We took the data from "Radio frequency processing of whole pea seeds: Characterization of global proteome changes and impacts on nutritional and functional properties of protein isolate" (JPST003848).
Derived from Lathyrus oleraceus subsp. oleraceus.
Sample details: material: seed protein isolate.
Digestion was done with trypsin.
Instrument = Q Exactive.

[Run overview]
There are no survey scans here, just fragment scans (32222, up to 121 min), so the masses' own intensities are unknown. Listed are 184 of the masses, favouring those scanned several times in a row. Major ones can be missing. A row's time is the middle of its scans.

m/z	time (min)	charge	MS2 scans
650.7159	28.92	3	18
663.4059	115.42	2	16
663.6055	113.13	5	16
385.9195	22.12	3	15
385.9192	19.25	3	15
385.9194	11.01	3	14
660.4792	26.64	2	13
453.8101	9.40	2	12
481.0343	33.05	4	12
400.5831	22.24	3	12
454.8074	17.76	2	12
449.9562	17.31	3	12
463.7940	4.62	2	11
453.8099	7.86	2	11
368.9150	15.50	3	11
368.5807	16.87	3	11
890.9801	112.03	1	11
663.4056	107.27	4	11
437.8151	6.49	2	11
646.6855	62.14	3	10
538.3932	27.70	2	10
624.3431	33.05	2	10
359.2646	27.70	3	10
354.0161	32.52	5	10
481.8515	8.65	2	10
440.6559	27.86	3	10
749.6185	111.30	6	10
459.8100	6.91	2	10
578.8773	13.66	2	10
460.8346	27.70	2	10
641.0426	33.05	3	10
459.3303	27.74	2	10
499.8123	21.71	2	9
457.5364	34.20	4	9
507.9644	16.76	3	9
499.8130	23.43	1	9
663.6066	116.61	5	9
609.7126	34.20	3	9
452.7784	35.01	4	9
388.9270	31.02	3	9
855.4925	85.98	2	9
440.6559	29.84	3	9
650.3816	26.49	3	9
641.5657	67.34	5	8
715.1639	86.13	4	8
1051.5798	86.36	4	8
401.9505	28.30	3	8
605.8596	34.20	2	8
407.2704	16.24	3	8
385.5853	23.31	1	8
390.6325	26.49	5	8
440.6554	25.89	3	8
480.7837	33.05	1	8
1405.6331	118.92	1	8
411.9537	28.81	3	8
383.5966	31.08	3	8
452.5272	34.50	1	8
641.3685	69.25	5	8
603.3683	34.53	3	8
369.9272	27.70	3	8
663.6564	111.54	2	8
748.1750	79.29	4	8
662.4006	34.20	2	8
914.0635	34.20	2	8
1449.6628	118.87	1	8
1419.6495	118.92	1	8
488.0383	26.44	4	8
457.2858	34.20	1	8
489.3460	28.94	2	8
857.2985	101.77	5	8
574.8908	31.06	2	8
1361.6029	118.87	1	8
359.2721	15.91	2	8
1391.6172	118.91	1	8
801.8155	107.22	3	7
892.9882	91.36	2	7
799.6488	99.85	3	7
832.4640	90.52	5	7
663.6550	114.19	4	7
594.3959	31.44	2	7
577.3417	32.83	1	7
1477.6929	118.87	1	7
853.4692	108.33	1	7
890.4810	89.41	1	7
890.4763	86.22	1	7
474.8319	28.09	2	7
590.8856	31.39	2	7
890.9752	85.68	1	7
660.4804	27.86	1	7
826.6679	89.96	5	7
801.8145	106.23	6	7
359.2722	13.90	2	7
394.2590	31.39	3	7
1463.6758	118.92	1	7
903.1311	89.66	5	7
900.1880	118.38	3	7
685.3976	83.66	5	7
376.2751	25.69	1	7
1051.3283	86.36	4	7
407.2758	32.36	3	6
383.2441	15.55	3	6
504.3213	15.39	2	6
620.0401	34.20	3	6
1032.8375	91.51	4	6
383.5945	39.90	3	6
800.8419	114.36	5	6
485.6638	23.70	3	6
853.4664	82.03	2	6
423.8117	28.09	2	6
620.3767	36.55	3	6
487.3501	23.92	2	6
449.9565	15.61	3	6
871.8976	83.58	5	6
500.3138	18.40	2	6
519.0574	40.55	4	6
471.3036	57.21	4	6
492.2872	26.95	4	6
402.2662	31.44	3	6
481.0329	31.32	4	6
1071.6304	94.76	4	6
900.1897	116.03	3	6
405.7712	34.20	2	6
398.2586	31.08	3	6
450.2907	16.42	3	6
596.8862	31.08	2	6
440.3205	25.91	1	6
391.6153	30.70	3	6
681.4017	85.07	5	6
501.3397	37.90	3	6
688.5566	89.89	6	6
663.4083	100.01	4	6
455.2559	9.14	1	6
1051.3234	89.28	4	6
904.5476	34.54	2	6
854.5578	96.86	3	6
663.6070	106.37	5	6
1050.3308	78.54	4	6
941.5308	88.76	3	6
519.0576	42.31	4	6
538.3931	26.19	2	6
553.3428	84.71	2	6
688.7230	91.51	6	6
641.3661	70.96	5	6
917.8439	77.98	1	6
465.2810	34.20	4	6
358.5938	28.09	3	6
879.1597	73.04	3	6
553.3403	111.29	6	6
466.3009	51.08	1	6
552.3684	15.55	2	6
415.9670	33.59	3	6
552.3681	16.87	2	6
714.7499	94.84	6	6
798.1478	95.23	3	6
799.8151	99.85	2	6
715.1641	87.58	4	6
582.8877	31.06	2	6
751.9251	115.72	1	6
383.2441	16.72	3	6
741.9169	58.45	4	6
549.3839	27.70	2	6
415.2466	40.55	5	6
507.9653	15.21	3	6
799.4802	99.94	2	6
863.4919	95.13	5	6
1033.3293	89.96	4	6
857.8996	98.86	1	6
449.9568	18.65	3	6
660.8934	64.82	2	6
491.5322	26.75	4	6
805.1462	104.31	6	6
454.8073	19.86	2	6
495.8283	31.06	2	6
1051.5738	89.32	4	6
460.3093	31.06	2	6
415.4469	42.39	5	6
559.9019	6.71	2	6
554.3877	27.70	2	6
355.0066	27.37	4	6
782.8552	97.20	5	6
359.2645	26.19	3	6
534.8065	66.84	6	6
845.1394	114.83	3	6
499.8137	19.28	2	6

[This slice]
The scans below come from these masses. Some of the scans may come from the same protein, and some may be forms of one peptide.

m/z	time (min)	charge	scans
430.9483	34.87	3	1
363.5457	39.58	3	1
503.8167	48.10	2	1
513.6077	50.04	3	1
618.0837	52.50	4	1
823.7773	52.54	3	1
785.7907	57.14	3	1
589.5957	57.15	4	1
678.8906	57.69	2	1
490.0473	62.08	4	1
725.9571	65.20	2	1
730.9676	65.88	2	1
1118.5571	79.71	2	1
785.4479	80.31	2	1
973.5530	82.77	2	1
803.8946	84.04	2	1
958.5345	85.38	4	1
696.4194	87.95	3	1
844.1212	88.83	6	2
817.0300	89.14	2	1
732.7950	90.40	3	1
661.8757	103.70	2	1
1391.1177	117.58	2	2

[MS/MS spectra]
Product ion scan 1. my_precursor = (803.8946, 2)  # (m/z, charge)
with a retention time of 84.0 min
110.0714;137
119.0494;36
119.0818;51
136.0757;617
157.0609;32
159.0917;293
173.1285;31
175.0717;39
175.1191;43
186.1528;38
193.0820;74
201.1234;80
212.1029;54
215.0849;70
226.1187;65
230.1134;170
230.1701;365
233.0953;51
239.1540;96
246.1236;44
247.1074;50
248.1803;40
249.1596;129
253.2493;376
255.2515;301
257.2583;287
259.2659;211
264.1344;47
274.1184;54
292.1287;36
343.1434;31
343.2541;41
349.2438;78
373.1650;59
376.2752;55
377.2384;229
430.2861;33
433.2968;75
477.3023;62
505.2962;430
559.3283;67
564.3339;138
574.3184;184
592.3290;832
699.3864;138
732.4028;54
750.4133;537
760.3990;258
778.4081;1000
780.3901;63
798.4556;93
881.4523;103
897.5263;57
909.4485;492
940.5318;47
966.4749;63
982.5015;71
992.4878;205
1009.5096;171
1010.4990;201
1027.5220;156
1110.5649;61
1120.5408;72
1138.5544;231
Assignment: (tmt)-FQSWMTQYLSS (99%)
From: Dienelactone hydrolase domain-containing protein (KIW84_075466, A0A9D4VWR4)
Identified fragments: imm(Y) (136.0757); imm(W) (159.0917); internal-LS-CO (173.1285); y2-H2O (175.0717); y2 (193.0820); internal-LS (201.1234); internal-TQ-H2O (212.1029); internal-MT-H2O (215.0849); internal-TQ (230.1134); whole tag (230.1701); internal-MT (233.0953); internal-SW-CO (246.1236); internal-QY-CO (264.1344); internal-SW (274.1184); internal-QY (292.1287); a1 (349.2438); b1 (377.2384); a2 (477.3023); b2 (505.2962); a3 (564.3339); b3-H2O (574.3184); b3 (592.3290); a4 (750.4133); b4-H2O (760.3990); b4 (778.4081); a5 (881.4523); b5 (909.4485); a6 (982.5015); b6-H2O (992.4878); b6 (1010.4990); a7 (1110.5649); b7-H2O (1120.5408); b7 (1138.5544)

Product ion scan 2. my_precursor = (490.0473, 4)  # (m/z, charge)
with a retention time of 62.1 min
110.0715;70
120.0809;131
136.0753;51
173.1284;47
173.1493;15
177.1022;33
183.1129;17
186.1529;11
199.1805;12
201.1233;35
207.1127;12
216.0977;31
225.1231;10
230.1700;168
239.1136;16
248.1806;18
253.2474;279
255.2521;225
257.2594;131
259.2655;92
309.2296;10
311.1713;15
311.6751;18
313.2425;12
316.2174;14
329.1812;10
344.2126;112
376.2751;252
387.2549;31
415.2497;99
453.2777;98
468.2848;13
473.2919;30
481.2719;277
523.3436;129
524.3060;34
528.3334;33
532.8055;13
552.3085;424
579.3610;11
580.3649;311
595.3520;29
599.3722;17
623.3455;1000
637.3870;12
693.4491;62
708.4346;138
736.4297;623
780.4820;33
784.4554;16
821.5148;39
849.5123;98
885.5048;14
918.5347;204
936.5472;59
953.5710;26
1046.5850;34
Assignment: (tmt)-NHAALISQLSLGFK(tmt) (99%)
From: Dienelactone hydrolase domain-containing protein (KIW84_075466, A0A9D4VWR4)
Identified fragments: imm(H) (110.0715); imm(F) (120.0809); internal-IS-CO (173.1284); internal-IS-H2O (183.1129); internal-IS (201.1233); internal-SQ (216.0977); whole tag (230.1700); internal-ISQ-H2O (311.1713); a1 (316.2174); internal-ISQ (329.1812); b1 (344.2126); y1 (376.2751); a2 (453.2777); b2 (481.2719); y2 (523.3436); b8++ (532.8055); b3 (552.3085); y3 (580.3649); a4 (595.3520); b4 (623.3455); y4 (693.4491); a5 (708.4346); b5 (736.4297); y5 (780.4820); a6 (821.5148); b6 (849.5123); b7-H2O (918.5347); b7 (936.5472); b8-H2O (1046.5850)

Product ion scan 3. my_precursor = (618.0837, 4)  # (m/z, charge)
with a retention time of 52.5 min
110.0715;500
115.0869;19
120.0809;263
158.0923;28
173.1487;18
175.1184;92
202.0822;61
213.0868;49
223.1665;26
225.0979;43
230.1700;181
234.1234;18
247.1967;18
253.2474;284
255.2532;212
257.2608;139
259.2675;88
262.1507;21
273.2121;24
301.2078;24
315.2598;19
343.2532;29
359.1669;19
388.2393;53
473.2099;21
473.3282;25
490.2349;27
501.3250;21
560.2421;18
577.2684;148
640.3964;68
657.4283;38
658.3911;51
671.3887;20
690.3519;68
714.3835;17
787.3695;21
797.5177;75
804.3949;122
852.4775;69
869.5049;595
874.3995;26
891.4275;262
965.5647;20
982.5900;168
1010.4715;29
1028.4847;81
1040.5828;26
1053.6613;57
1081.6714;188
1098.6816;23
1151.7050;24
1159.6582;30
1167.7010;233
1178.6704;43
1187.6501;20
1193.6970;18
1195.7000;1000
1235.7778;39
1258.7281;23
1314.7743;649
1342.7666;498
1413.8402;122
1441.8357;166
Assignment: (tmt)-ASIRPDIVNFVHSNISNNSR (99%)
From: 60S ribosomal protein L4 (KIW84_024256, A0A9D4YIW7)
Identified fragments: imm(H) (110.0715); imm(F) (120.0809); y1-NH3 (158.0923); y1 (175.1184); internal-SN (202.0822); internal-PD (213.0868); internal-HS (225.0979); whole tag (230.1700); y2 (262.1507); a1 (273.2121); b1 (301.2078); y3-NH3 (359.1669); b2 (388.2393); y4-NH3 (473.2099); a3 (473.3282); y4 (490.2349); b3 (501.3250); y5-NH3 (560.2421); y5 (577.2684); b4-NH3 (640.3964); b4 (657.4283); y6 (690.3519); y7-NH3 (787.3695); y7 (804.3949); b6-NH3 (852.4775); b6 (869.5049); y8-NH3 (874.3995); y8 (891.4275); b7-NH3 (965.5647); b7 (982.5900); y9-H2O (1010.4715); y9 (1028.4847); a9 (1167.7010); b9-NH3 (1178.6704); b9 (1195.7000); a10 (1314.7743); b10 (1342.7666); a11 (1413.8402); b11 (1441.8357)

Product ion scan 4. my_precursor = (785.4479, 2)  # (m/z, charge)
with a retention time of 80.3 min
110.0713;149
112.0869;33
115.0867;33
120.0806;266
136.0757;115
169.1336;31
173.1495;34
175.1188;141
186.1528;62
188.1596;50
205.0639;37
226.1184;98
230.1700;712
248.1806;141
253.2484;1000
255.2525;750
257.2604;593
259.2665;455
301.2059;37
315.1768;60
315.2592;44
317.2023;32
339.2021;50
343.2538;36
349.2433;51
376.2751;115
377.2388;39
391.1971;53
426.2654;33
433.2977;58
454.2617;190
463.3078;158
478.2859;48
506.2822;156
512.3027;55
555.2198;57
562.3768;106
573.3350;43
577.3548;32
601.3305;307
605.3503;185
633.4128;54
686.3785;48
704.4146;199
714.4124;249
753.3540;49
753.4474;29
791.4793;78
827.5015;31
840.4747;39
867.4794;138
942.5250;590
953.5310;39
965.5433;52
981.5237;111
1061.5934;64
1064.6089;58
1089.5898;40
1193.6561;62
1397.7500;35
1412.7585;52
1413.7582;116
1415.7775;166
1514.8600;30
Assignment: (tmt)-FEVVYNLLSTR (99%)
From: NADH dehydrogenase [ubiquinone] iron-sulfur protein 3 (nad9, A0A8A4HMD8, Lathyrus oleraceus)
Identified fragments: imm(R-NH3) (112.0869); imm(F) (120.0806); imm(Y) (136.0757); y1 (175.1188); whole tag (230.1700); a1 (349.2433); b1 (377.2388); a2 (478.2859); b2 (506.2822); a3 (577.3548); b3 (605.3503); y6-NH3 (686.3785); b4 (704.4146); b5 (867.4794); a6 (953.5310); y8 (965.5433); b6 (981.5237); y9 (1064.6089); y10 (1193.6561)

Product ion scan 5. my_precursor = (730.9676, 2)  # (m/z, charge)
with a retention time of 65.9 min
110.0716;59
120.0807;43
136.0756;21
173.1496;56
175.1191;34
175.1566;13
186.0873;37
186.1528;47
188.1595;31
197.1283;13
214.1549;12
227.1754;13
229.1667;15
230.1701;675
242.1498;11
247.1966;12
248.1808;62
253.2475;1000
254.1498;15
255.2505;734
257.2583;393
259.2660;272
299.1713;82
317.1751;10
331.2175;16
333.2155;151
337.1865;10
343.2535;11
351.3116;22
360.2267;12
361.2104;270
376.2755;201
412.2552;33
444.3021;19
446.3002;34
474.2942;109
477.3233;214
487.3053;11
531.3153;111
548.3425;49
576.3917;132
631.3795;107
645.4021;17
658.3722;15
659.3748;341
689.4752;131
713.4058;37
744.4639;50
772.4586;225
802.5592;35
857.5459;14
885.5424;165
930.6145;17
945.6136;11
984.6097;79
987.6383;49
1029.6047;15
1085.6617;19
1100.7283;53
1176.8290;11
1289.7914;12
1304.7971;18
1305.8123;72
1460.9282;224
Assignment: (tmt)-MLGQILVTK(tmt) (99%)
From: Succinate--CoA ligase [ADP-forming] subunit beta, mitochondrial (KIW84_061735, A0A9D4W4K5)
Identified fragments: whole tag (230.1701); internal-LGQ (299.1713); a1 (333.2155); b1 (361.2104); y1 (376.2755); internal-LGQI (412.2552); a2 (446.3002); b2 (474.2942); y2 (477.3233); b3 (531.3153); y3 (576.3917); a4 (631.3795); b4 (659.3748); y4 (689.4752); a5 (744.4639); b5 (772.4586); y5 (802.5592); a6 (857.5459); b6 (885.5424); y6 (930.6145); b7 (984.6097); y7 (987.6383); b8 (1085.6617); y8 (1100.7283); precursor (1460.9282)

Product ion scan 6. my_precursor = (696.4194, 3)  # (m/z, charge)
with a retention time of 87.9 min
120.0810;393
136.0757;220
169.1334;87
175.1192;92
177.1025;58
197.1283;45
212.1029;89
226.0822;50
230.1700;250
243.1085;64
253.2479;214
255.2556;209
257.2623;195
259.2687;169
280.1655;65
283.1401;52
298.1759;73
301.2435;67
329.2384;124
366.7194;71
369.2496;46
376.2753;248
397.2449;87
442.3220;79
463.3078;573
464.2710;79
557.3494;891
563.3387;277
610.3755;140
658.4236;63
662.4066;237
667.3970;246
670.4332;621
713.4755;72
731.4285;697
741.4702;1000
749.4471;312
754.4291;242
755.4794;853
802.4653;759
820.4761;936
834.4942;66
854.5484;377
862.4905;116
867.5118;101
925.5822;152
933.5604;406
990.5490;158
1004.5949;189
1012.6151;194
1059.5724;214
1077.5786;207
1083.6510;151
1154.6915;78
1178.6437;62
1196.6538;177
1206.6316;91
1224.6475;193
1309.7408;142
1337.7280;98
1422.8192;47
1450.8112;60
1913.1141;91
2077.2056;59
Assignment: (tmt)-YAVVSAIAASAVPSLVLAR (99%)
From: 60S ribosomal protein L4 (KIW84_024256, A0A9D4YIW7)
Identified fragments: imm(Y) (136.0757); internal-VP-CO (169.1334); y1 (175.1192); internal-VP (197.1283); whole tag (230.1700); internal-PSL-H2O (280.1655); internal-PSL (298.1759); internal-VPSL (397.2449); b2 (464.2710); b3 (563.3387); y6 (658.4236); b4 (662.4066); b5-H2O (731.4285); y7 (755.4794); b6-H2O (802.4653); b6 (820.4761); y8 (854.5484); y9 (925.5822); b7 (933.5604); b8 (1004.5949); y10 (1012.6151); y11 (1083.6510); y12 (1154.6915); b18 (1913.1141)
Apparently also in the isolation window: (tmt)-VLDLAIPVNRPGQLQSFLLSGNQNQQSYLSGFSK(tmt), charge 6, m/z 697.05; its peaks: y1 (376.2753); b2 (442.3220); y2 (463.3078); b3 (557.3494); y3 (610.3755); y4 (667.3970); b4 (670.4332); b5 (741.4702); y5 (754.4291); y6 (867.5118)

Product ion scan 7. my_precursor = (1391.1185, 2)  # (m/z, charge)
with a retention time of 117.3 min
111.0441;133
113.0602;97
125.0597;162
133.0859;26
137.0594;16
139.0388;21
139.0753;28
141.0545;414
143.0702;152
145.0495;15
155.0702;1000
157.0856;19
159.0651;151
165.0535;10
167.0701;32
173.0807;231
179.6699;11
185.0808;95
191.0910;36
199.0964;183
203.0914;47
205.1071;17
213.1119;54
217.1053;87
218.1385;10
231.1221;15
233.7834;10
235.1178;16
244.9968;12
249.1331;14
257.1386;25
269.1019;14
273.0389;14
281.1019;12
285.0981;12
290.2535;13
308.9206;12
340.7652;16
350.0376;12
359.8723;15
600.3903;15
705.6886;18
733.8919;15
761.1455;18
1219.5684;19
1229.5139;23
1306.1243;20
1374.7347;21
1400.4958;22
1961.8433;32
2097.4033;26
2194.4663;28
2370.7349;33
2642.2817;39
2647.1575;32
Assignment: no peptide assigned

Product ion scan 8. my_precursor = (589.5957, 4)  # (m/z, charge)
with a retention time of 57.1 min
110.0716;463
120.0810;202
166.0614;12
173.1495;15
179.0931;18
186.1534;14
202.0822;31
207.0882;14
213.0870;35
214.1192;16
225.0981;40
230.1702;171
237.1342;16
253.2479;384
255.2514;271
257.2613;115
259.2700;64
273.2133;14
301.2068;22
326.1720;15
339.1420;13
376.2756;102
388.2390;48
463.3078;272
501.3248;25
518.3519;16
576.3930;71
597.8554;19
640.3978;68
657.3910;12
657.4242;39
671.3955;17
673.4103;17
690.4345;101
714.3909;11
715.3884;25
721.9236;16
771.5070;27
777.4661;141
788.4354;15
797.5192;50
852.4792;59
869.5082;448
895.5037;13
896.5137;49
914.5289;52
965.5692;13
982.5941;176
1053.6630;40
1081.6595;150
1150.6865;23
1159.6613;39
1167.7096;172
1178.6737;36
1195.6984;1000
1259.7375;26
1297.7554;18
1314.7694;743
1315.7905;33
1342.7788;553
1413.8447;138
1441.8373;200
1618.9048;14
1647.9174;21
Assignment: (tmt)-ASIRPDIVNFVHSNISK(tmt) (99%)
From: a variant or close relative of 60S ribosomal protein L4 (KIW84_024256, A0A9D4YIW7)
Identified fragments: imm(H) (110.0716); imm(F) (120.0810); internal-SN (202.0822); internal-HS-H2O (207.0882); internal-PD (213.0870); internal-VN (214.1192); internal-HS (225.0981); whole tag (230.1702); internal-VH (237.1342); a1 (273.2133); b1 (301.2068); internal-PDI (326.1720); internal-HSN (339.1420); y1 (376.2756); b2 (388.2390); y2 (463.3078); b3 (501.3248); y3 (576.3930); b4-NH3 (640.3978); b4 (657.4242); y4-NH3 (673.4103); y4 (690.4345); y5 (777.4661); b6-NH3 (852.4792); b6 (869.5082); y6-H2O (896.5137); y6 (914.5289); b7-NH3 (965.5692); b7 (982.5941); a8 (1053.6630); b8 (1081.6595); a9 (1167.7096); b9-NH3 (1178.6737); b9 (1195.6984); a10 (1314.7694); b10 (1342.7788); a11 (1413.8447); b11 (1441.8373); b13-H2O (1647.9174)

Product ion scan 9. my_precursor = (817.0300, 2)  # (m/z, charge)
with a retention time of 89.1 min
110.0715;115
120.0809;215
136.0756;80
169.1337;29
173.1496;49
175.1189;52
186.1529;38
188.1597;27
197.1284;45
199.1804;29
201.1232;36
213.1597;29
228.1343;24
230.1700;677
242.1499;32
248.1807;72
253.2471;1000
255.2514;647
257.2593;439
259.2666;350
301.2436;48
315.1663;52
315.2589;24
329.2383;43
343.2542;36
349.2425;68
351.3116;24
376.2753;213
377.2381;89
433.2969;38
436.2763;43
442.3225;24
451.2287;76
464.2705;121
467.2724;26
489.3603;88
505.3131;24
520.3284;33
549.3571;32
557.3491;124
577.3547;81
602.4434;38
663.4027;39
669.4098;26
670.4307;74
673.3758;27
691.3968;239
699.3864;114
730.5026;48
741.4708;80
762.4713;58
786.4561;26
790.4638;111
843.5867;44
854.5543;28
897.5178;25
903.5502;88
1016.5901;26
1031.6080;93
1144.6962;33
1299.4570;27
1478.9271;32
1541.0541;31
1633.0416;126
Assignment: (tmt)-FSINVLQLLK(tmt) (99%)
From: Signal recognition particle subunit SRP68 (KIW84_071030, A0A9D4VHR4)
Identified fragments: imm(F) (120.0809); whole tag (230.1700); internal-SIN (315.1663); a1 (349.2425); y1 (376.2753); b1 (377.2381); a2 (436.2763); b2 (464.2705); y2 (489.3603); a3 (549.3571); b3 (577.3547); y3 (602.4434); a4 (663.4027); b4 (691.3968); y4 (730.5026); a5 (762.4713); b5 (790.4638); y5 (843.5867); b6 (903.5502); b7 (1031.6080); b8 (1144.6962); precursor (1633.0416)

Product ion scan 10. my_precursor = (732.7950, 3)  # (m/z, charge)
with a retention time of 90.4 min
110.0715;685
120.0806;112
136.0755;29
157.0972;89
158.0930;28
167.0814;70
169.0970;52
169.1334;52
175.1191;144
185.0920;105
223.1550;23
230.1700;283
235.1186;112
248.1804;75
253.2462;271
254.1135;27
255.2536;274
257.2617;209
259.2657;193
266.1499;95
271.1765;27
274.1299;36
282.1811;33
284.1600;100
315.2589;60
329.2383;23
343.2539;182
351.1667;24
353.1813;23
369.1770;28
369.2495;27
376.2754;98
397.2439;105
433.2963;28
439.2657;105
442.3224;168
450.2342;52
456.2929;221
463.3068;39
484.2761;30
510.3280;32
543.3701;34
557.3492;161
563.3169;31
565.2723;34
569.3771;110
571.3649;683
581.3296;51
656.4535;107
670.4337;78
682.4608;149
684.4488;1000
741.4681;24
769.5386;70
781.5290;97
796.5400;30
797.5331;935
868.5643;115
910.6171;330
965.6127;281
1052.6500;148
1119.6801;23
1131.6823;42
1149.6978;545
Assignment: (tmt)-LVELLLHPSPSVLIPALR (99%)
From: Importin subunit alpha (KIW84_064111, A0A9D5A8N7)
Identified fragments: imm(H) (110.0715); internal-PS-CO (157.0972); y1-NH3 (158.0930); internal-PS-H2O (167.0814); internal-PA (169.0970); y1 (175.1191); internal-PS (185.0920); whole tag (230.1700); internal-HP (235.1186); internal-PSV-H2O (266.1499); y2-NH3 (271.1765); internal-IPA (282.1811); internal-PSV (284.1600); a1 (315.2589); b1 (343.2539); internal-PSPS (369.1770); internal-PSVL (397.2439); y4-NH3 (439.2657); b2 (442.3224); y4 (456.2929); internal-PSVLI (510.3280); a3 (543.3701); y5 (569.3771); b3 (571.3649); internal-PSPSVL (581.3296); a4 (656.4535); y6 (682.4608); b4 (684.4488); a5 (769.5386); y7 (781.5290); b5 (797.5331); y8 (868.5643); b6 (910.6171); y9 (965.6127); y10 (1052.6500); y11-H2O (1131.6823); y11 (1149.6978)

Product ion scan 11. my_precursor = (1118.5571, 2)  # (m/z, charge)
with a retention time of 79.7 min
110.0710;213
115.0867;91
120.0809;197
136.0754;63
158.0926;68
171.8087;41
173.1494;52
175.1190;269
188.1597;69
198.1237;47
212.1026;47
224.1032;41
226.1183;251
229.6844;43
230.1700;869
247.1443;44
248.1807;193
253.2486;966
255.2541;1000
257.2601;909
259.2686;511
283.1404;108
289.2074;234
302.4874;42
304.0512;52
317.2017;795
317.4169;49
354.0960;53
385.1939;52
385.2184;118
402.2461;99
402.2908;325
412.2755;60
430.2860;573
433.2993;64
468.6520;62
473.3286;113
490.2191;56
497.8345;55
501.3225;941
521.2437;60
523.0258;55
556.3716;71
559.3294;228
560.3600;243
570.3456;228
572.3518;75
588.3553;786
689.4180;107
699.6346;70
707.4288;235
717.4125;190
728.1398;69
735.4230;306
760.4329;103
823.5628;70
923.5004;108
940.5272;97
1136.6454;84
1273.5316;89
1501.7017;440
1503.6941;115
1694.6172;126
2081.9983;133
Assignment: [+229.1629]-SLASFPQGC[+45.9877]FYSTAVGGLR (90%)
From: DUF3700 domain-containing protein (KIW84_014940, A0A9D5BPD9)
Identified fragments: imm(F) (120.0809); imm(Y) (136.0754); y1-NH3 (158.0926); y1 (175.1190); internal-PQ-CO (198.1237); internal-PQ (226.1183); whole tag (230.1700); internal-PQG (283.1404); a1 (289.2074); b1 (317.2017); internal-GC[+45.9877]F (354.0960); y4-NH3 (385.2184); y4 (402.2461); a2 (402.2908); b2-H2O (412.2755); b2 (430.2860); a3 (473.3286); b3 (501.3225); a4 (560.3600); b4-H2O (570.3456); y6 (572.3518); b4 (588.3553); a5 (707.4288); b5-H2O (717.4125); b5 (735.4230); y8 (760.4329); y9 (923.5004); y14 (1501.7017)

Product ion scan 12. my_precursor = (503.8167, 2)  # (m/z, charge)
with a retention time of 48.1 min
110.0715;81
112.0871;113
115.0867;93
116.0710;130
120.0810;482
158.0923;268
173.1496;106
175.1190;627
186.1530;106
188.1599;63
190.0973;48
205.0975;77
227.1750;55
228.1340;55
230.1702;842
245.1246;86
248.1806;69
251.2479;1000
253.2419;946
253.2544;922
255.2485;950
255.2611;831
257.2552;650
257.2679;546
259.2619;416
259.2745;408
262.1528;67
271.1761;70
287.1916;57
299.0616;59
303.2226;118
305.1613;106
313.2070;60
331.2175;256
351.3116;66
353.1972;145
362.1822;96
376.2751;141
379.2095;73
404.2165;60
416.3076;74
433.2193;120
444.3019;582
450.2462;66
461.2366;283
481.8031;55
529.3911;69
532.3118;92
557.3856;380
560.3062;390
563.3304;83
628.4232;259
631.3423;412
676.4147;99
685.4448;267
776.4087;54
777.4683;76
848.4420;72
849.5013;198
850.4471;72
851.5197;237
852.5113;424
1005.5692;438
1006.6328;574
Assignment: (tmt)-TIIAGFR (99%)
From: CCT-beta (KIW84_034237, A0A9D4XY30)
Identified fragments: imm(R-NH3) (112.0871); imm(F) (120.0810); y1-NH3 (158.0923); y1 (175.1190); whole tag (230.1702); a1 (303.2226); y2-NH3 (305.1613); b1 (331.2175); y3-NH3 (362.1822); y3 (379.2095); a2 (416.3076); y4-NH3 (433.2193); b2 (444.3019); y4 (450.2462); a3 (529.3911); b3 (557.3856); y5 (563.3304); b4 (628.4232); y6 (676.4147); b5 (685.4448)

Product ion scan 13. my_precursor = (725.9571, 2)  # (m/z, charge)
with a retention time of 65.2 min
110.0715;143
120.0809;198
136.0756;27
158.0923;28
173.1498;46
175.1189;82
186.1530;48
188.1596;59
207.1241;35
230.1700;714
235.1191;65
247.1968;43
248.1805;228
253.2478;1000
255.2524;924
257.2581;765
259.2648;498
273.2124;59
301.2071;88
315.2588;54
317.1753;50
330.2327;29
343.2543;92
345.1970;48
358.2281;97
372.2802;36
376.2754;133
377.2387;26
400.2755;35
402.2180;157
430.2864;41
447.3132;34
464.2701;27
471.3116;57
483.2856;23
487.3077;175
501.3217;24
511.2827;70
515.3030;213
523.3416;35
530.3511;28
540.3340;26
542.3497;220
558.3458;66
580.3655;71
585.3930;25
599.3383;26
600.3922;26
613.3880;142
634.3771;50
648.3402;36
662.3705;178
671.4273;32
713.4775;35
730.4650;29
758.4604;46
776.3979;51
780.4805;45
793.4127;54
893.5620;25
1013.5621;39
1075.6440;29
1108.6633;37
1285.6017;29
Compared with scan 2, the neutral mass is about 506.26 Da lighter. The peaks in common include that scan's y1, y2, y3 and y5. Shifted by that mass: that scan's b6 to 343.2543 (b1 here), b7 to 430.2864 (b2 here).
Assignment: (tmt)-ISQLSLGFK(tmt) (90%)
From: Dienelactone hydrolase domain-containing protein (KIW84_075466, A0A9D4VWR4)
Identified fragments: imm(F) (120.0809); whole tag (230.1700); a1 (315.2588); b1 (343.2543); y1 (376.2754); b2 (430.2864); y2 (523.3416); a3 (530.3511); b3-H2O (540.3340); b3 (558.3458); y3 (580.3655); b4 (671.4273); a5 (730.4650); b5 (758.4604); y5 (780.4805); y6 (893.5620); b8 (1075.6440); y8 (1108.6633)

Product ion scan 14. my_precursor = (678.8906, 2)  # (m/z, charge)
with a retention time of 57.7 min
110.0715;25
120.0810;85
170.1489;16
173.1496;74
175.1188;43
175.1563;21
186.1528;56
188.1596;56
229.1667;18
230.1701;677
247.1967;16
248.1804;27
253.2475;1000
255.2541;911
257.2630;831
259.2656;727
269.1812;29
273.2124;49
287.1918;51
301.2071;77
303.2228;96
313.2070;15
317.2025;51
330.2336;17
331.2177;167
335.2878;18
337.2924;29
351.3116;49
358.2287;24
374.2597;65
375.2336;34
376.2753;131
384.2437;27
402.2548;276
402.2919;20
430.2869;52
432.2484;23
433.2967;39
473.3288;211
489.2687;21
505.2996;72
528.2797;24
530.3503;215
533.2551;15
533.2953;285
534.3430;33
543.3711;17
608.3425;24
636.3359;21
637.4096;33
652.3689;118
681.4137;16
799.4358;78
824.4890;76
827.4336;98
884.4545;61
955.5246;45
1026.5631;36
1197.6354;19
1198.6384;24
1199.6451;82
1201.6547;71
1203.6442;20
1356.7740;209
Assignment: (tmt)-TAMFFGPK(tmt) (99%)
From: (S)-hydroxynitrile lyase (KIW84_042723, A0A9D4XFZ5)
Identified fragments: imm(F) (120.0810); whole tag (230.1701); a1 (303.2228); b1 (331.2177); a2 (374.2597); y1 (376.2753); b2-H2O (384.2437); b2 (402.2548); y2 (473.3288); a3 (505.2996); y3 (530.3503); b3 (533.2953); a5 (799.4358); y5 (824.4890); b5 (827.4336); b6 (884.4545); y6 (955.5246); y7 (1026.5631); precursor (1356.7740)

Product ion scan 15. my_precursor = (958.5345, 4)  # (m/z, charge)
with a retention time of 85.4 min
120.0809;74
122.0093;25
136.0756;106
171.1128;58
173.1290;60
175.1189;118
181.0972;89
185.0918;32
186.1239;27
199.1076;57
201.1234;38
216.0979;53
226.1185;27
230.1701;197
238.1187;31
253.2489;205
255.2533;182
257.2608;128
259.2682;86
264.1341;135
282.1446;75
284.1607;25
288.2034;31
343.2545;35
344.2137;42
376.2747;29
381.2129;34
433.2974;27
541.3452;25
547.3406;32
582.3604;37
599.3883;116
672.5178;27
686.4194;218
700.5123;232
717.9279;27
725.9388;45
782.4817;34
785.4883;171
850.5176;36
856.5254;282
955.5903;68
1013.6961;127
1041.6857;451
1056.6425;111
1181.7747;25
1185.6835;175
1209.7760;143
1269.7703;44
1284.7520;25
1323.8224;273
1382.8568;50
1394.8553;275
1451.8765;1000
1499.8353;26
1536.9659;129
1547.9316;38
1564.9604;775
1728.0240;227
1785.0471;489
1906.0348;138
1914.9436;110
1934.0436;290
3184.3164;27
Assignment: [+229.1629]-LK[+229.1629]PPFPANAGLYGC[+45.9877]PTTVTNVETVAVSPTILR (90%)
From: NADH dehydrogenase [ubiquinone] flavoprotein 1, mitochondrial (KIW84_061143, A0A9D5A4S4)
Identified fragments: imm(F) (120.0809); imm(Y) (136.0756); internal-GL (171.1128); internal-TV-CO (173.1290); y1 (175.1189); internal-PT-H2O (181.0972); internal-SP (185.0918); internal-PT (199.1076); internal-TV (201.1234); internal-TN (216.0979); whole tag (230.1701); internal-VSP (284.1607); y2 (288.2034); b1 (343.2545); y5-NH3 (582.3604); y5 (599.3883); a2 (672.5178); y6 (686.4194); b2 (700.5123); b10-NH3++ (717.9279); y7 (785.4883); y8 (856.5254); y9 (955.5903); a5 (1013.6961); b5 (1041.6857); y10 (1056.6425); a7 (1181.7747); y11 (1185.6835); b7 (1209.7760); y12 (1284.7520); b8 (1323.8224); b9 (1394.8553); b10 (1451.8765); y14 (1499.8353); a11 (1536.9659); b11-NH3 (1547.9316); b11 (1564.9604); b12 (1728.0240); b13 (1785.0471); b14 (1934.0436)

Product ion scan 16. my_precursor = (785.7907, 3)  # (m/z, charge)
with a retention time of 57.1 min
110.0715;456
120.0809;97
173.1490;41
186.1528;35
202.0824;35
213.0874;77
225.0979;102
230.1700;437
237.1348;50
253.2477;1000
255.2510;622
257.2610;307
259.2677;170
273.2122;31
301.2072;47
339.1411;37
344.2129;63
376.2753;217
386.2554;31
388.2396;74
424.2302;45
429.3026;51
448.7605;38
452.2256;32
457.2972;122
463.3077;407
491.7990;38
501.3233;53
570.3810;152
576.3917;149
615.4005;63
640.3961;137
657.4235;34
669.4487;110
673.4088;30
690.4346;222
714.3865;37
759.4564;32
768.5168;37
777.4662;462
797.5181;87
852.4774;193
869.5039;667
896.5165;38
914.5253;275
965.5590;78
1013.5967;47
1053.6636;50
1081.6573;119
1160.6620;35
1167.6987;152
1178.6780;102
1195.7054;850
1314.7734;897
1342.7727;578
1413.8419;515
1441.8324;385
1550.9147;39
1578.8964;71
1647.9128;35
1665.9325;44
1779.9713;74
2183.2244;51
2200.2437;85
The same neutral mass as scan 8, at another charge and at about the same time. Shared peaks include that scan's b10, b11, y1, y2, y3, y4, y5 and y6.
Assignment: (tmt)-ASIRPDIVNFVHSNISK(tmt) (99%)
From: a variant or close relative of 60S ribosomal protein L4 (KIW84_024256, A0A9D4YIW7)
Identified fragments: imm(H) (110.0715); imm(F) (120.0809); internal-SN (202.0824); internal-PD (213.0874); internal-HS (225.0979); whole tag (230.1700); internal-VH (237.1348); a1 (273.2122); b1 (301.2072); internal-HSN (339.1411); y1 (376.2753); b2 (388.2396); y6-H2O++ (448.7605); internal-HSNI (452.2256); y2 (463.3077); b7++ (491.7990); b3 (501.3233); y3 (576.3917); b4-NH3 (640.3961); b4 (657.4235); y4-NH3 (673.4088); y4 (690.4346); y5-H2O (759.4564); y5 (777.4662); b6-NH3 (852.4774); b6 (869.5039); y6-H2O (896.5165); y6 (914.5253); b7-NH3 (965.5590); y7 (1013.5967); a8 (1053.6636); b8 (1081.6573); y8 (1160.6620); a9 (1167.6987); b9-NH3 (1178.6780); b9 (1195.7054); a10 (1314.7734); b10 (1342.7727); a11 (1413.8419); b11 (1441.8324); b12 (1578.8964); b13-H2O (1647.9128); b13 (1665.9325); b14 (1779.9713)

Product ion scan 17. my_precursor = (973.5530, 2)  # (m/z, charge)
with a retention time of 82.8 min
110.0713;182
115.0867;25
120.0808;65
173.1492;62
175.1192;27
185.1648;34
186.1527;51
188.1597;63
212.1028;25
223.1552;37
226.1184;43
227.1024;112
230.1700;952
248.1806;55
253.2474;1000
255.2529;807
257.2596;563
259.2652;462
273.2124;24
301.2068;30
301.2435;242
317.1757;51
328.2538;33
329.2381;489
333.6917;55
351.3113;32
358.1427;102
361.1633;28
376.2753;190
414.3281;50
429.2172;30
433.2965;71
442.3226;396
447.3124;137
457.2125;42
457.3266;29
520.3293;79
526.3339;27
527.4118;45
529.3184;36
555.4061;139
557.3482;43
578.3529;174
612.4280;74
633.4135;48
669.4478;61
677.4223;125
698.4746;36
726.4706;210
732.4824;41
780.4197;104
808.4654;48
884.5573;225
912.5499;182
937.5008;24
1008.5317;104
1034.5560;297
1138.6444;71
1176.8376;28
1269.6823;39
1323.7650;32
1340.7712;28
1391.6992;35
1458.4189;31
Assignment: (tmt)-VLLGGGWPEMVMAK(tmt) (99%)
From: CCT-beta (KIW84_034237, A0A9D4XY30)
Identified fragments: whole tag (230.1700); a1 (301.2435); b1 (329.2381); internal-PEM (358.1427); y1 (376.2753); a2 (414.3281); b2 (442.3226); y2 (447.3124); internal-PEMV (457.2125); a3 (527.4118); b3 (555.4061); y3 (578.3529); b4 (612.4280); b5 (669.4478); y4 (677.4223); a6 (698.4746); b6 (726.4706); y5 (808.4654); a7 (884.5573); b7 (912.5499); y6 (937.5008); y7 (1034.5560); b9 (1138.6444); b10 (1269.6823); y11 (1391.6992)

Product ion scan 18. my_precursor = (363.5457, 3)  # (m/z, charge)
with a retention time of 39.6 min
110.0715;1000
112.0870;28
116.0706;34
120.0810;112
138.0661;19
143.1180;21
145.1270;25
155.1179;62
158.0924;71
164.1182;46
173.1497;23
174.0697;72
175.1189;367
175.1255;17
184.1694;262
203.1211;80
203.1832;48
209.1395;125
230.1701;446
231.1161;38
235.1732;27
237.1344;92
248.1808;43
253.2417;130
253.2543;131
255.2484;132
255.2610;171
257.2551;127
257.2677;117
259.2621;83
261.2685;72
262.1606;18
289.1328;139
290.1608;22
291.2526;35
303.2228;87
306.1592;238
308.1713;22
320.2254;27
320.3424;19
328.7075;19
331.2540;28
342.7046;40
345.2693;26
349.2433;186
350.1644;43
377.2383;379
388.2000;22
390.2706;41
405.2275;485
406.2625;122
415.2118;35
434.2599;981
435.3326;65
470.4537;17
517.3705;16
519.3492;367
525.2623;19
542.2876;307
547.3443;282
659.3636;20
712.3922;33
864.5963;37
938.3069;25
Assignment: (tmt)-FGIHVMR (99%)
From: Alpha-galactosidase (KIW84_052758, A0A9D4WSZ9)
Identified fragments: imm(H) (110.0715); imm(R-NH3) (112.0870); imm(F) (120.0810); y1-NH3 (158.0924); y1 (175.1189); internal-VM-CO (203.1211); internal-HV-CO (209.1395); whole tag (230.1701); internal-VM (231.1161); internal-HV (237.1344); y2-NH3 (289.1328); y2 (306.1592); internal-GIH (308.1713); b4++ (342.7046); a1 (349.2433); b1 (377.2383); y3-NH3 (388.2000); y3 (405.2275); a2 (406.2625); b2 (434.2599); a3 (519.3492); y4-NH3 (525.2623); y4 (542.2876); b3 (547.3443); y6 (712.3922)

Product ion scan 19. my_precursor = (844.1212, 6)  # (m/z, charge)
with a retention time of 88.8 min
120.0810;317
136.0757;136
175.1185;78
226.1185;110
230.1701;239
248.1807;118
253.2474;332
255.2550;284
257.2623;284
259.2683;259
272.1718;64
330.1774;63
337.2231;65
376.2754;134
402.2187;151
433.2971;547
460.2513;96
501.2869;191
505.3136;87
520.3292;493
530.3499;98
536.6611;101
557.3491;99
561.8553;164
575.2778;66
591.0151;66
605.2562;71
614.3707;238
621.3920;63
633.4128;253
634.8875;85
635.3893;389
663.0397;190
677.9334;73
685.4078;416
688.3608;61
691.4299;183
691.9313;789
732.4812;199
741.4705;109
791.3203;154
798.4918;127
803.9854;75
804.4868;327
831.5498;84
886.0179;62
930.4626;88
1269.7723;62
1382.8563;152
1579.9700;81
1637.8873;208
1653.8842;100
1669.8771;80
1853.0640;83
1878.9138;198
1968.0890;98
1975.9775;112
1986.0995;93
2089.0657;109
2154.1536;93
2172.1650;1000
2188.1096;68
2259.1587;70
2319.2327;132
Assignment: [+229.1629]-K[+229.1629]AYSTFDANGNSFLASVQTSHNISSTAHRC[+45.9877]HYILVVLSGK[+229.1629] via the M+2 peak (30%); or [+229.1629]-K[+229.1629]AYSTFDAN[+0.9840]GNSFLASVQTSHNISSTAHRC[+45.9877]HYILVVLSGK[+229.1629] via the M+1 peak (20%); or something else (50%)
Either deamidation, or the instrument picked a heavier isotope.
From: Cupin type-1 domain-containing protein (KIW84_055579, A0A9D5AFY5), if the peptide is right
Identified fragments under the best match: imm(F) (120.0810); imm(Y) (136.0757); whole tag (230.1701); y1 (376.2754); y2 (433.2971); y3 (520.3292); y4 (633.4128); y5 (732.4812); y6 (831.5498)

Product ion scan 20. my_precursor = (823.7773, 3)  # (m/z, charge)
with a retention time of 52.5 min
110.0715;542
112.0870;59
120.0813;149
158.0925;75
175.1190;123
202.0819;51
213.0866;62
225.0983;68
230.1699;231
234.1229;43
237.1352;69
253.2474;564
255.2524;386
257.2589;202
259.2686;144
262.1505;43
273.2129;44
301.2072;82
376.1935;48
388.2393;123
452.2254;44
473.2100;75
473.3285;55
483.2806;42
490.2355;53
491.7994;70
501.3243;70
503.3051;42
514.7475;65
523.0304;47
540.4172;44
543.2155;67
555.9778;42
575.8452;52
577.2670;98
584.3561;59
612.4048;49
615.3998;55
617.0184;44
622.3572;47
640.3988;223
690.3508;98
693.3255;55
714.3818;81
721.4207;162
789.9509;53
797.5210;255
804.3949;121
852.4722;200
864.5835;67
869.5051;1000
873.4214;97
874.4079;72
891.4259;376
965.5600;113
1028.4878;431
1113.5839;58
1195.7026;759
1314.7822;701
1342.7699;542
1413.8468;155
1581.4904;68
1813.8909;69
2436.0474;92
Same neutral mass as scan 3, at another charge and at about the same time. The peaks in common include scan 3's y1, y2, y4, y5, y6, y7, y8 and y9.
Assignment: (tmt)-ASIRPDIVNFVHSNISNNSR (99%)
From: 60S ribosomal protein L4 (KIW84_024256, A0A9D4YIW7)
Identified fragments: imm(H) (110.0715); imm(R-NH3) (112.0870); imm(F) (120.0813); y1-NH3 (158.0925); y1 (175.1190); internal-SN (202.0819); internal-PD (213.0866); internal-HS (225.0983); whole tag (230.1699); internal-VH (237.1352); y2 (262.1505); a1 (273.2129); b1 (301.2072); y3 (376.1935); b2 (388.2393); internal-HSNI (452.2254); y4-NH3 (473.2100); a3 (473.3285); b7-NH3++ (483.2806); y4 (490.2355); b7++ (491.7994); b3 (501.3243); y9++ (514.7475); y5 (577.2670); b4-NH3 (640.3988); y6 (690.3508); b11++ (721.4207); b12++ (789.9509); y7 (804.3949); b6-NH3 (852.4722); b6 (869.5051); y8-H2O (873.4214); y8-NH3 (874.4079); y8 (891.4259); b7-NH3 (965.5600); y9 (1028.4878); b9 (1195.7026); b10 (1342.7699)

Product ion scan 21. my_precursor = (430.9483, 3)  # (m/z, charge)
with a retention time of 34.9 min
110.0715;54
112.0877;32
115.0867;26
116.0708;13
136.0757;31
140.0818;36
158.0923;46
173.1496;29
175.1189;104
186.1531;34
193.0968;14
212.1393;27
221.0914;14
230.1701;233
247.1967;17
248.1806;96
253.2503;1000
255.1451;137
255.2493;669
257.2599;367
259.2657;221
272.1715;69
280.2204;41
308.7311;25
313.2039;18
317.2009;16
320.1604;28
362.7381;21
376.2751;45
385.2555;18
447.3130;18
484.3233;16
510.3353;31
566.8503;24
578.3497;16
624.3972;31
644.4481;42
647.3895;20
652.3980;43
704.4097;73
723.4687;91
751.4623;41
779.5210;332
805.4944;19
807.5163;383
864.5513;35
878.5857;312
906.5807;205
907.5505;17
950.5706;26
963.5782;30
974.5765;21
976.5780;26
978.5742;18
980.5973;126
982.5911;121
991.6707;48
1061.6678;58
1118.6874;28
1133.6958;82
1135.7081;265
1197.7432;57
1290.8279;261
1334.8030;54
Assignment: (tmt)-K(tmt)GYVLPR (99%)
From: 60S ribosomal protein L4 (KIW84_024256, A0A9D4YIW7)
Identified fragments: imm(R-NH3) (112.0877); imm(Y) (136.0757); y1-NH3 (158.0923); y1 (175.1189); whole tag (230.1701); y2-NH3 (255.1451); y2 (272.1715); internal-GYV (320.1604); y3 (385.2555); y4 (484.3233); b5++ (510.3353); b2 (644.4481); y5 (647.3895); y6 (704.4097); a3 (779.5210); b3 (807.5163); a4 (878.5857); b4 (906.5807); precursor (1290.8279)

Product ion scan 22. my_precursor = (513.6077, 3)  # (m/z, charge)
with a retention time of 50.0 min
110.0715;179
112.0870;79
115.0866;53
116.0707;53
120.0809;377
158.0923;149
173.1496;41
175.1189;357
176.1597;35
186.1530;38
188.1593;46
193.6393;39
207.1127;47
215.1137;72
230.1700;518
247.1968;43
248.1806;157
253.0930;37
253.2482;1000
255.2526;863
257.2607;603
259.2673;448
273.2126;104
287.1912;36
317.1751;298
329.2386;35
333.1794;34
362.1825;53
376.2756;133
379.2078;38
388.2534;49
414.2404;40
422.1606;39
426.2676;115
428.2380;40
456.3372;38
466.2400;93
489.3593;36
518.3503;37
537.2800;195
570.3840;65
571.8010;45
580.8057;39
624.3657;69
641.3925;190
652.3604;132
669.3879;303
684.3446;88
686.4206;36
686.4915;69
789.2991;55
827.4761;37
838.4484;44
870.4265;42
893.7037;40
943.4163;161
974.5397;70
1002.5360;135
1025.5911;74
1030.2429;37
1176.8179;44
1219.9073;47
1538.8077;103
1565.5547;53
Assignment: (tmt)-RGPEWFASFGR (99%)
From: NADH dehydrogenase [ubiquinone] flavoprotein 1, mitochondrial (KIW84_061143, A0A9D5A4S4)
Identified fragments: imm(R-NH3) (112.0870); imm(F) (120.0809); y1-NH3 (158.0923); y1 (175.1189); b1++ (193.6393); y2-NH3 (215.1137); whole tag (230.1700); y3-NH3 (362.1825); y3 (379.2078); b2-NH3 (426.2676); b5++ (428.2380); y4 (466.2400); y5 (537.2800); b8-H2O++ (571.8010); b8++ (580.8057); a4 (641.3925); b4-NH3 (652.3604); b4 (669.3879); y6 (684.3446); b5-NH3 (838.4484); y7 (870.4265); a6 (974.5397); b6 (1002.5360); precursor (1538.8077)

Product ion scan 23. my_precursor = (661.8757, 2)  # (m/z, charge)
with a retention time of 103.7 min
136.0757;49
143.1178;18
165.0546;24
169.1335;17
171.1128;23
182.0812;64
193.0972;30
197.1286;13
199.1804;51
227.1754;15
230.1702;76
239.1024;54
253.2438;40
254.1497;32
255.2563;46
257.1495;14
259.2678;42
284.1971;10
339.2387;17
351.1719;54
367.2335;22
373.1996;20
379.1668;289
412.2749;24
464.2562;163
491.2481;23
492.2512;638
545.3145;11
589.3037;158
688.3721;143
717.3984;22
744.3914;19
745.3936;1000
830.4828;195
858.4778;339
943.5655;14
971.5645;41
Assignment: no confident match

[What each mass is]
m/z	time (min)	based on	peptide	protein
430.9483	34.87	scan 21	(tmt)-K(tmt)GYVLPR	60S ribosomal protein L4 (A0A9D4YIW7)
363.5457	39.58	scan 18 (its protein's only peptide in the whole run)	(tmt)-FGIHVMR	Alpha-galactosidase (A0A9D4WSZ9) (rests on one peptide)
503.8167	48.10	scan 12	(tmt)-TIIAGFR	CCT-beta (A0A9D4XY30)
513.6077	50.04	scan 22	(tmt)-RGPEWFASFGR	NADH dehydrogenase [ubiquinone] flavoprotein 1, mitochondrial (A0A9D5A4S4)
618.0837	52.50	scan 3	(tmt)-ASIRPDIVNFVHSNISNNSR	60S ribosomal protein L4 (A0A9D4YIW7)
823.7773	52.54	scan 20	(tmt)-ASIRPDIVNFVHSNISNNSR	60S ribosomal protein L4 (A0A9D4YIW7)
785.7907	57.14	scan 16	(tmt)-ASIRPDIVNFVHSNISK(tmt)	a variant or close relative of 60S ribosomal protein L4 (A0A9D4YIW7)
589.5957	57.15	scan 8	(tmt)-ASIRPDIVNFVHSNISK(tmt)	a variant or close relative of 60S ribosomal protein L4 (A0A9D4YIW7)
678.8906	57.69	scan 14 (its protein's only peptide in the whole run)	(tmt)-TAMFFGPK(tmt)	(S)-hydroxynitrile lyase (A0A9D4XFZ5) (rests on one peptide)
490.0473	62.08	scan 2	(tmt)-NHAALISQLSLGFK(tmt)	Dienelactone hydrolase domain-containing protein (A0A9D4VWR4)
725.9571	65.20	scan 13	(tmt)-ISQLSLGFK(tmt)	Dienelactone hydrolase domain-containing protein (A0A9D4VWR4)
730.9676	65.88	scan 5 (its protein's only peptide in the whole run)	(tmt)-MLGQILVTK(tmt)	Succinate--CoA ligase [ADP-forming] subunit beta, mitochondrial (A0A9D4W4K5) (rests on one peptide)
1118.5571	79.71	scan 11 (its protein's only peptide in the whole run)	[+229.1629]-SLASFPQGC[+45.9877]FYSTAVGGLR	DUF3700 domain-containing protein (A0A9D5BPD9) (rests on one peptide)
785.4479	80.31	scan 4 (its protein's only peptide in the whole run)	(tmt)-FEVVYNLLSTR	nad9 (rests on one peptide)
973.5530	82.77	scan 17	(tmt)-VLLGGGWPEMVMAK(tmt)	CCT-beta (A0A9D4XY30)
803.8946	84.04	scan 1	(tmt)-FQSWMTQYLSS	Dienelactone hydrolase domain-containing protein (A0A9D4VWR4)
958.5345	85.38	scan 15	[+229.1629]-LK[+229.1629]PPFPANAGLYGC[+45.9877]PTTVTNVETVAVSPTILR	NADH dehydrogenase [ubiquinone] flavoprotein 1, mitochondrial (A0A9D5A4S4)
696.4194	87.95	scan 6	(tmt)-YAVVSAIAASAVPSLVLAR	60S ribosomal protein L4 (A0A9D4YIW7)
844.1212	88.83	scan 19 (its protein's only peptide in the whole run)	[+229.1629]-K[+229.1629]AYSTFDANGNSFLASVQTSHNISSTAHRC[+45.9877]HYILVVLSGK[+229.1629] via the M+2 peak (only a guess)	Cupin type-1 domain-containing protein (A0A9D5AFY5), if the peptide is right (rests on one peptide)
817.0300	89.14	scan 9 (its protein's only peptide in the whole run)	(tmt)-FSINVLQLLK(tmt)	Signal recognition particle subunit SRP68 (A0A9D4VHR4) (rests on one peptide)
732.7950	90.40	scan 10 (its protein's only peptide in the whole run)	(tmt)-LVELLLHPSPSVLIPALR	Importin subunit alpha (A0A9D5A8N7) (rests on one peptide)
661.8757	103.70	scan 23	no label	-
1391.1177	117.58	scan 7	no label	-

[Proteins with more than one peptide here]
- Scans 1, 2 and 13: 3 peptides of Dienelactone hydrolase domain-containing protein (KIW84_075466, A0A9D4VWR4). These scans cover residues 80-93 and 264-274 of its 274 residues.
- Scans 3, 6, 8, 16, 20 and 21: 4 peptides of 60S ribosomal protein L4 (KIW84_024256, A0A9D4YIW7) or of its close relatives.
- Scans 12 and 17: 2 peptides of CCT-beta (KIW84_034237, A0A9D4XY30). These scans cover residues 120-126 and 401-414 of its 527 residues.
- Scans 15 and 22: 2 peptides of NADH dehydrogenase [ubiquinone] flavoprotein 1, mitochondrial (KIW84_061143, A0A9D5A4S4). These scans cover residues 245-287 of its 484 residues.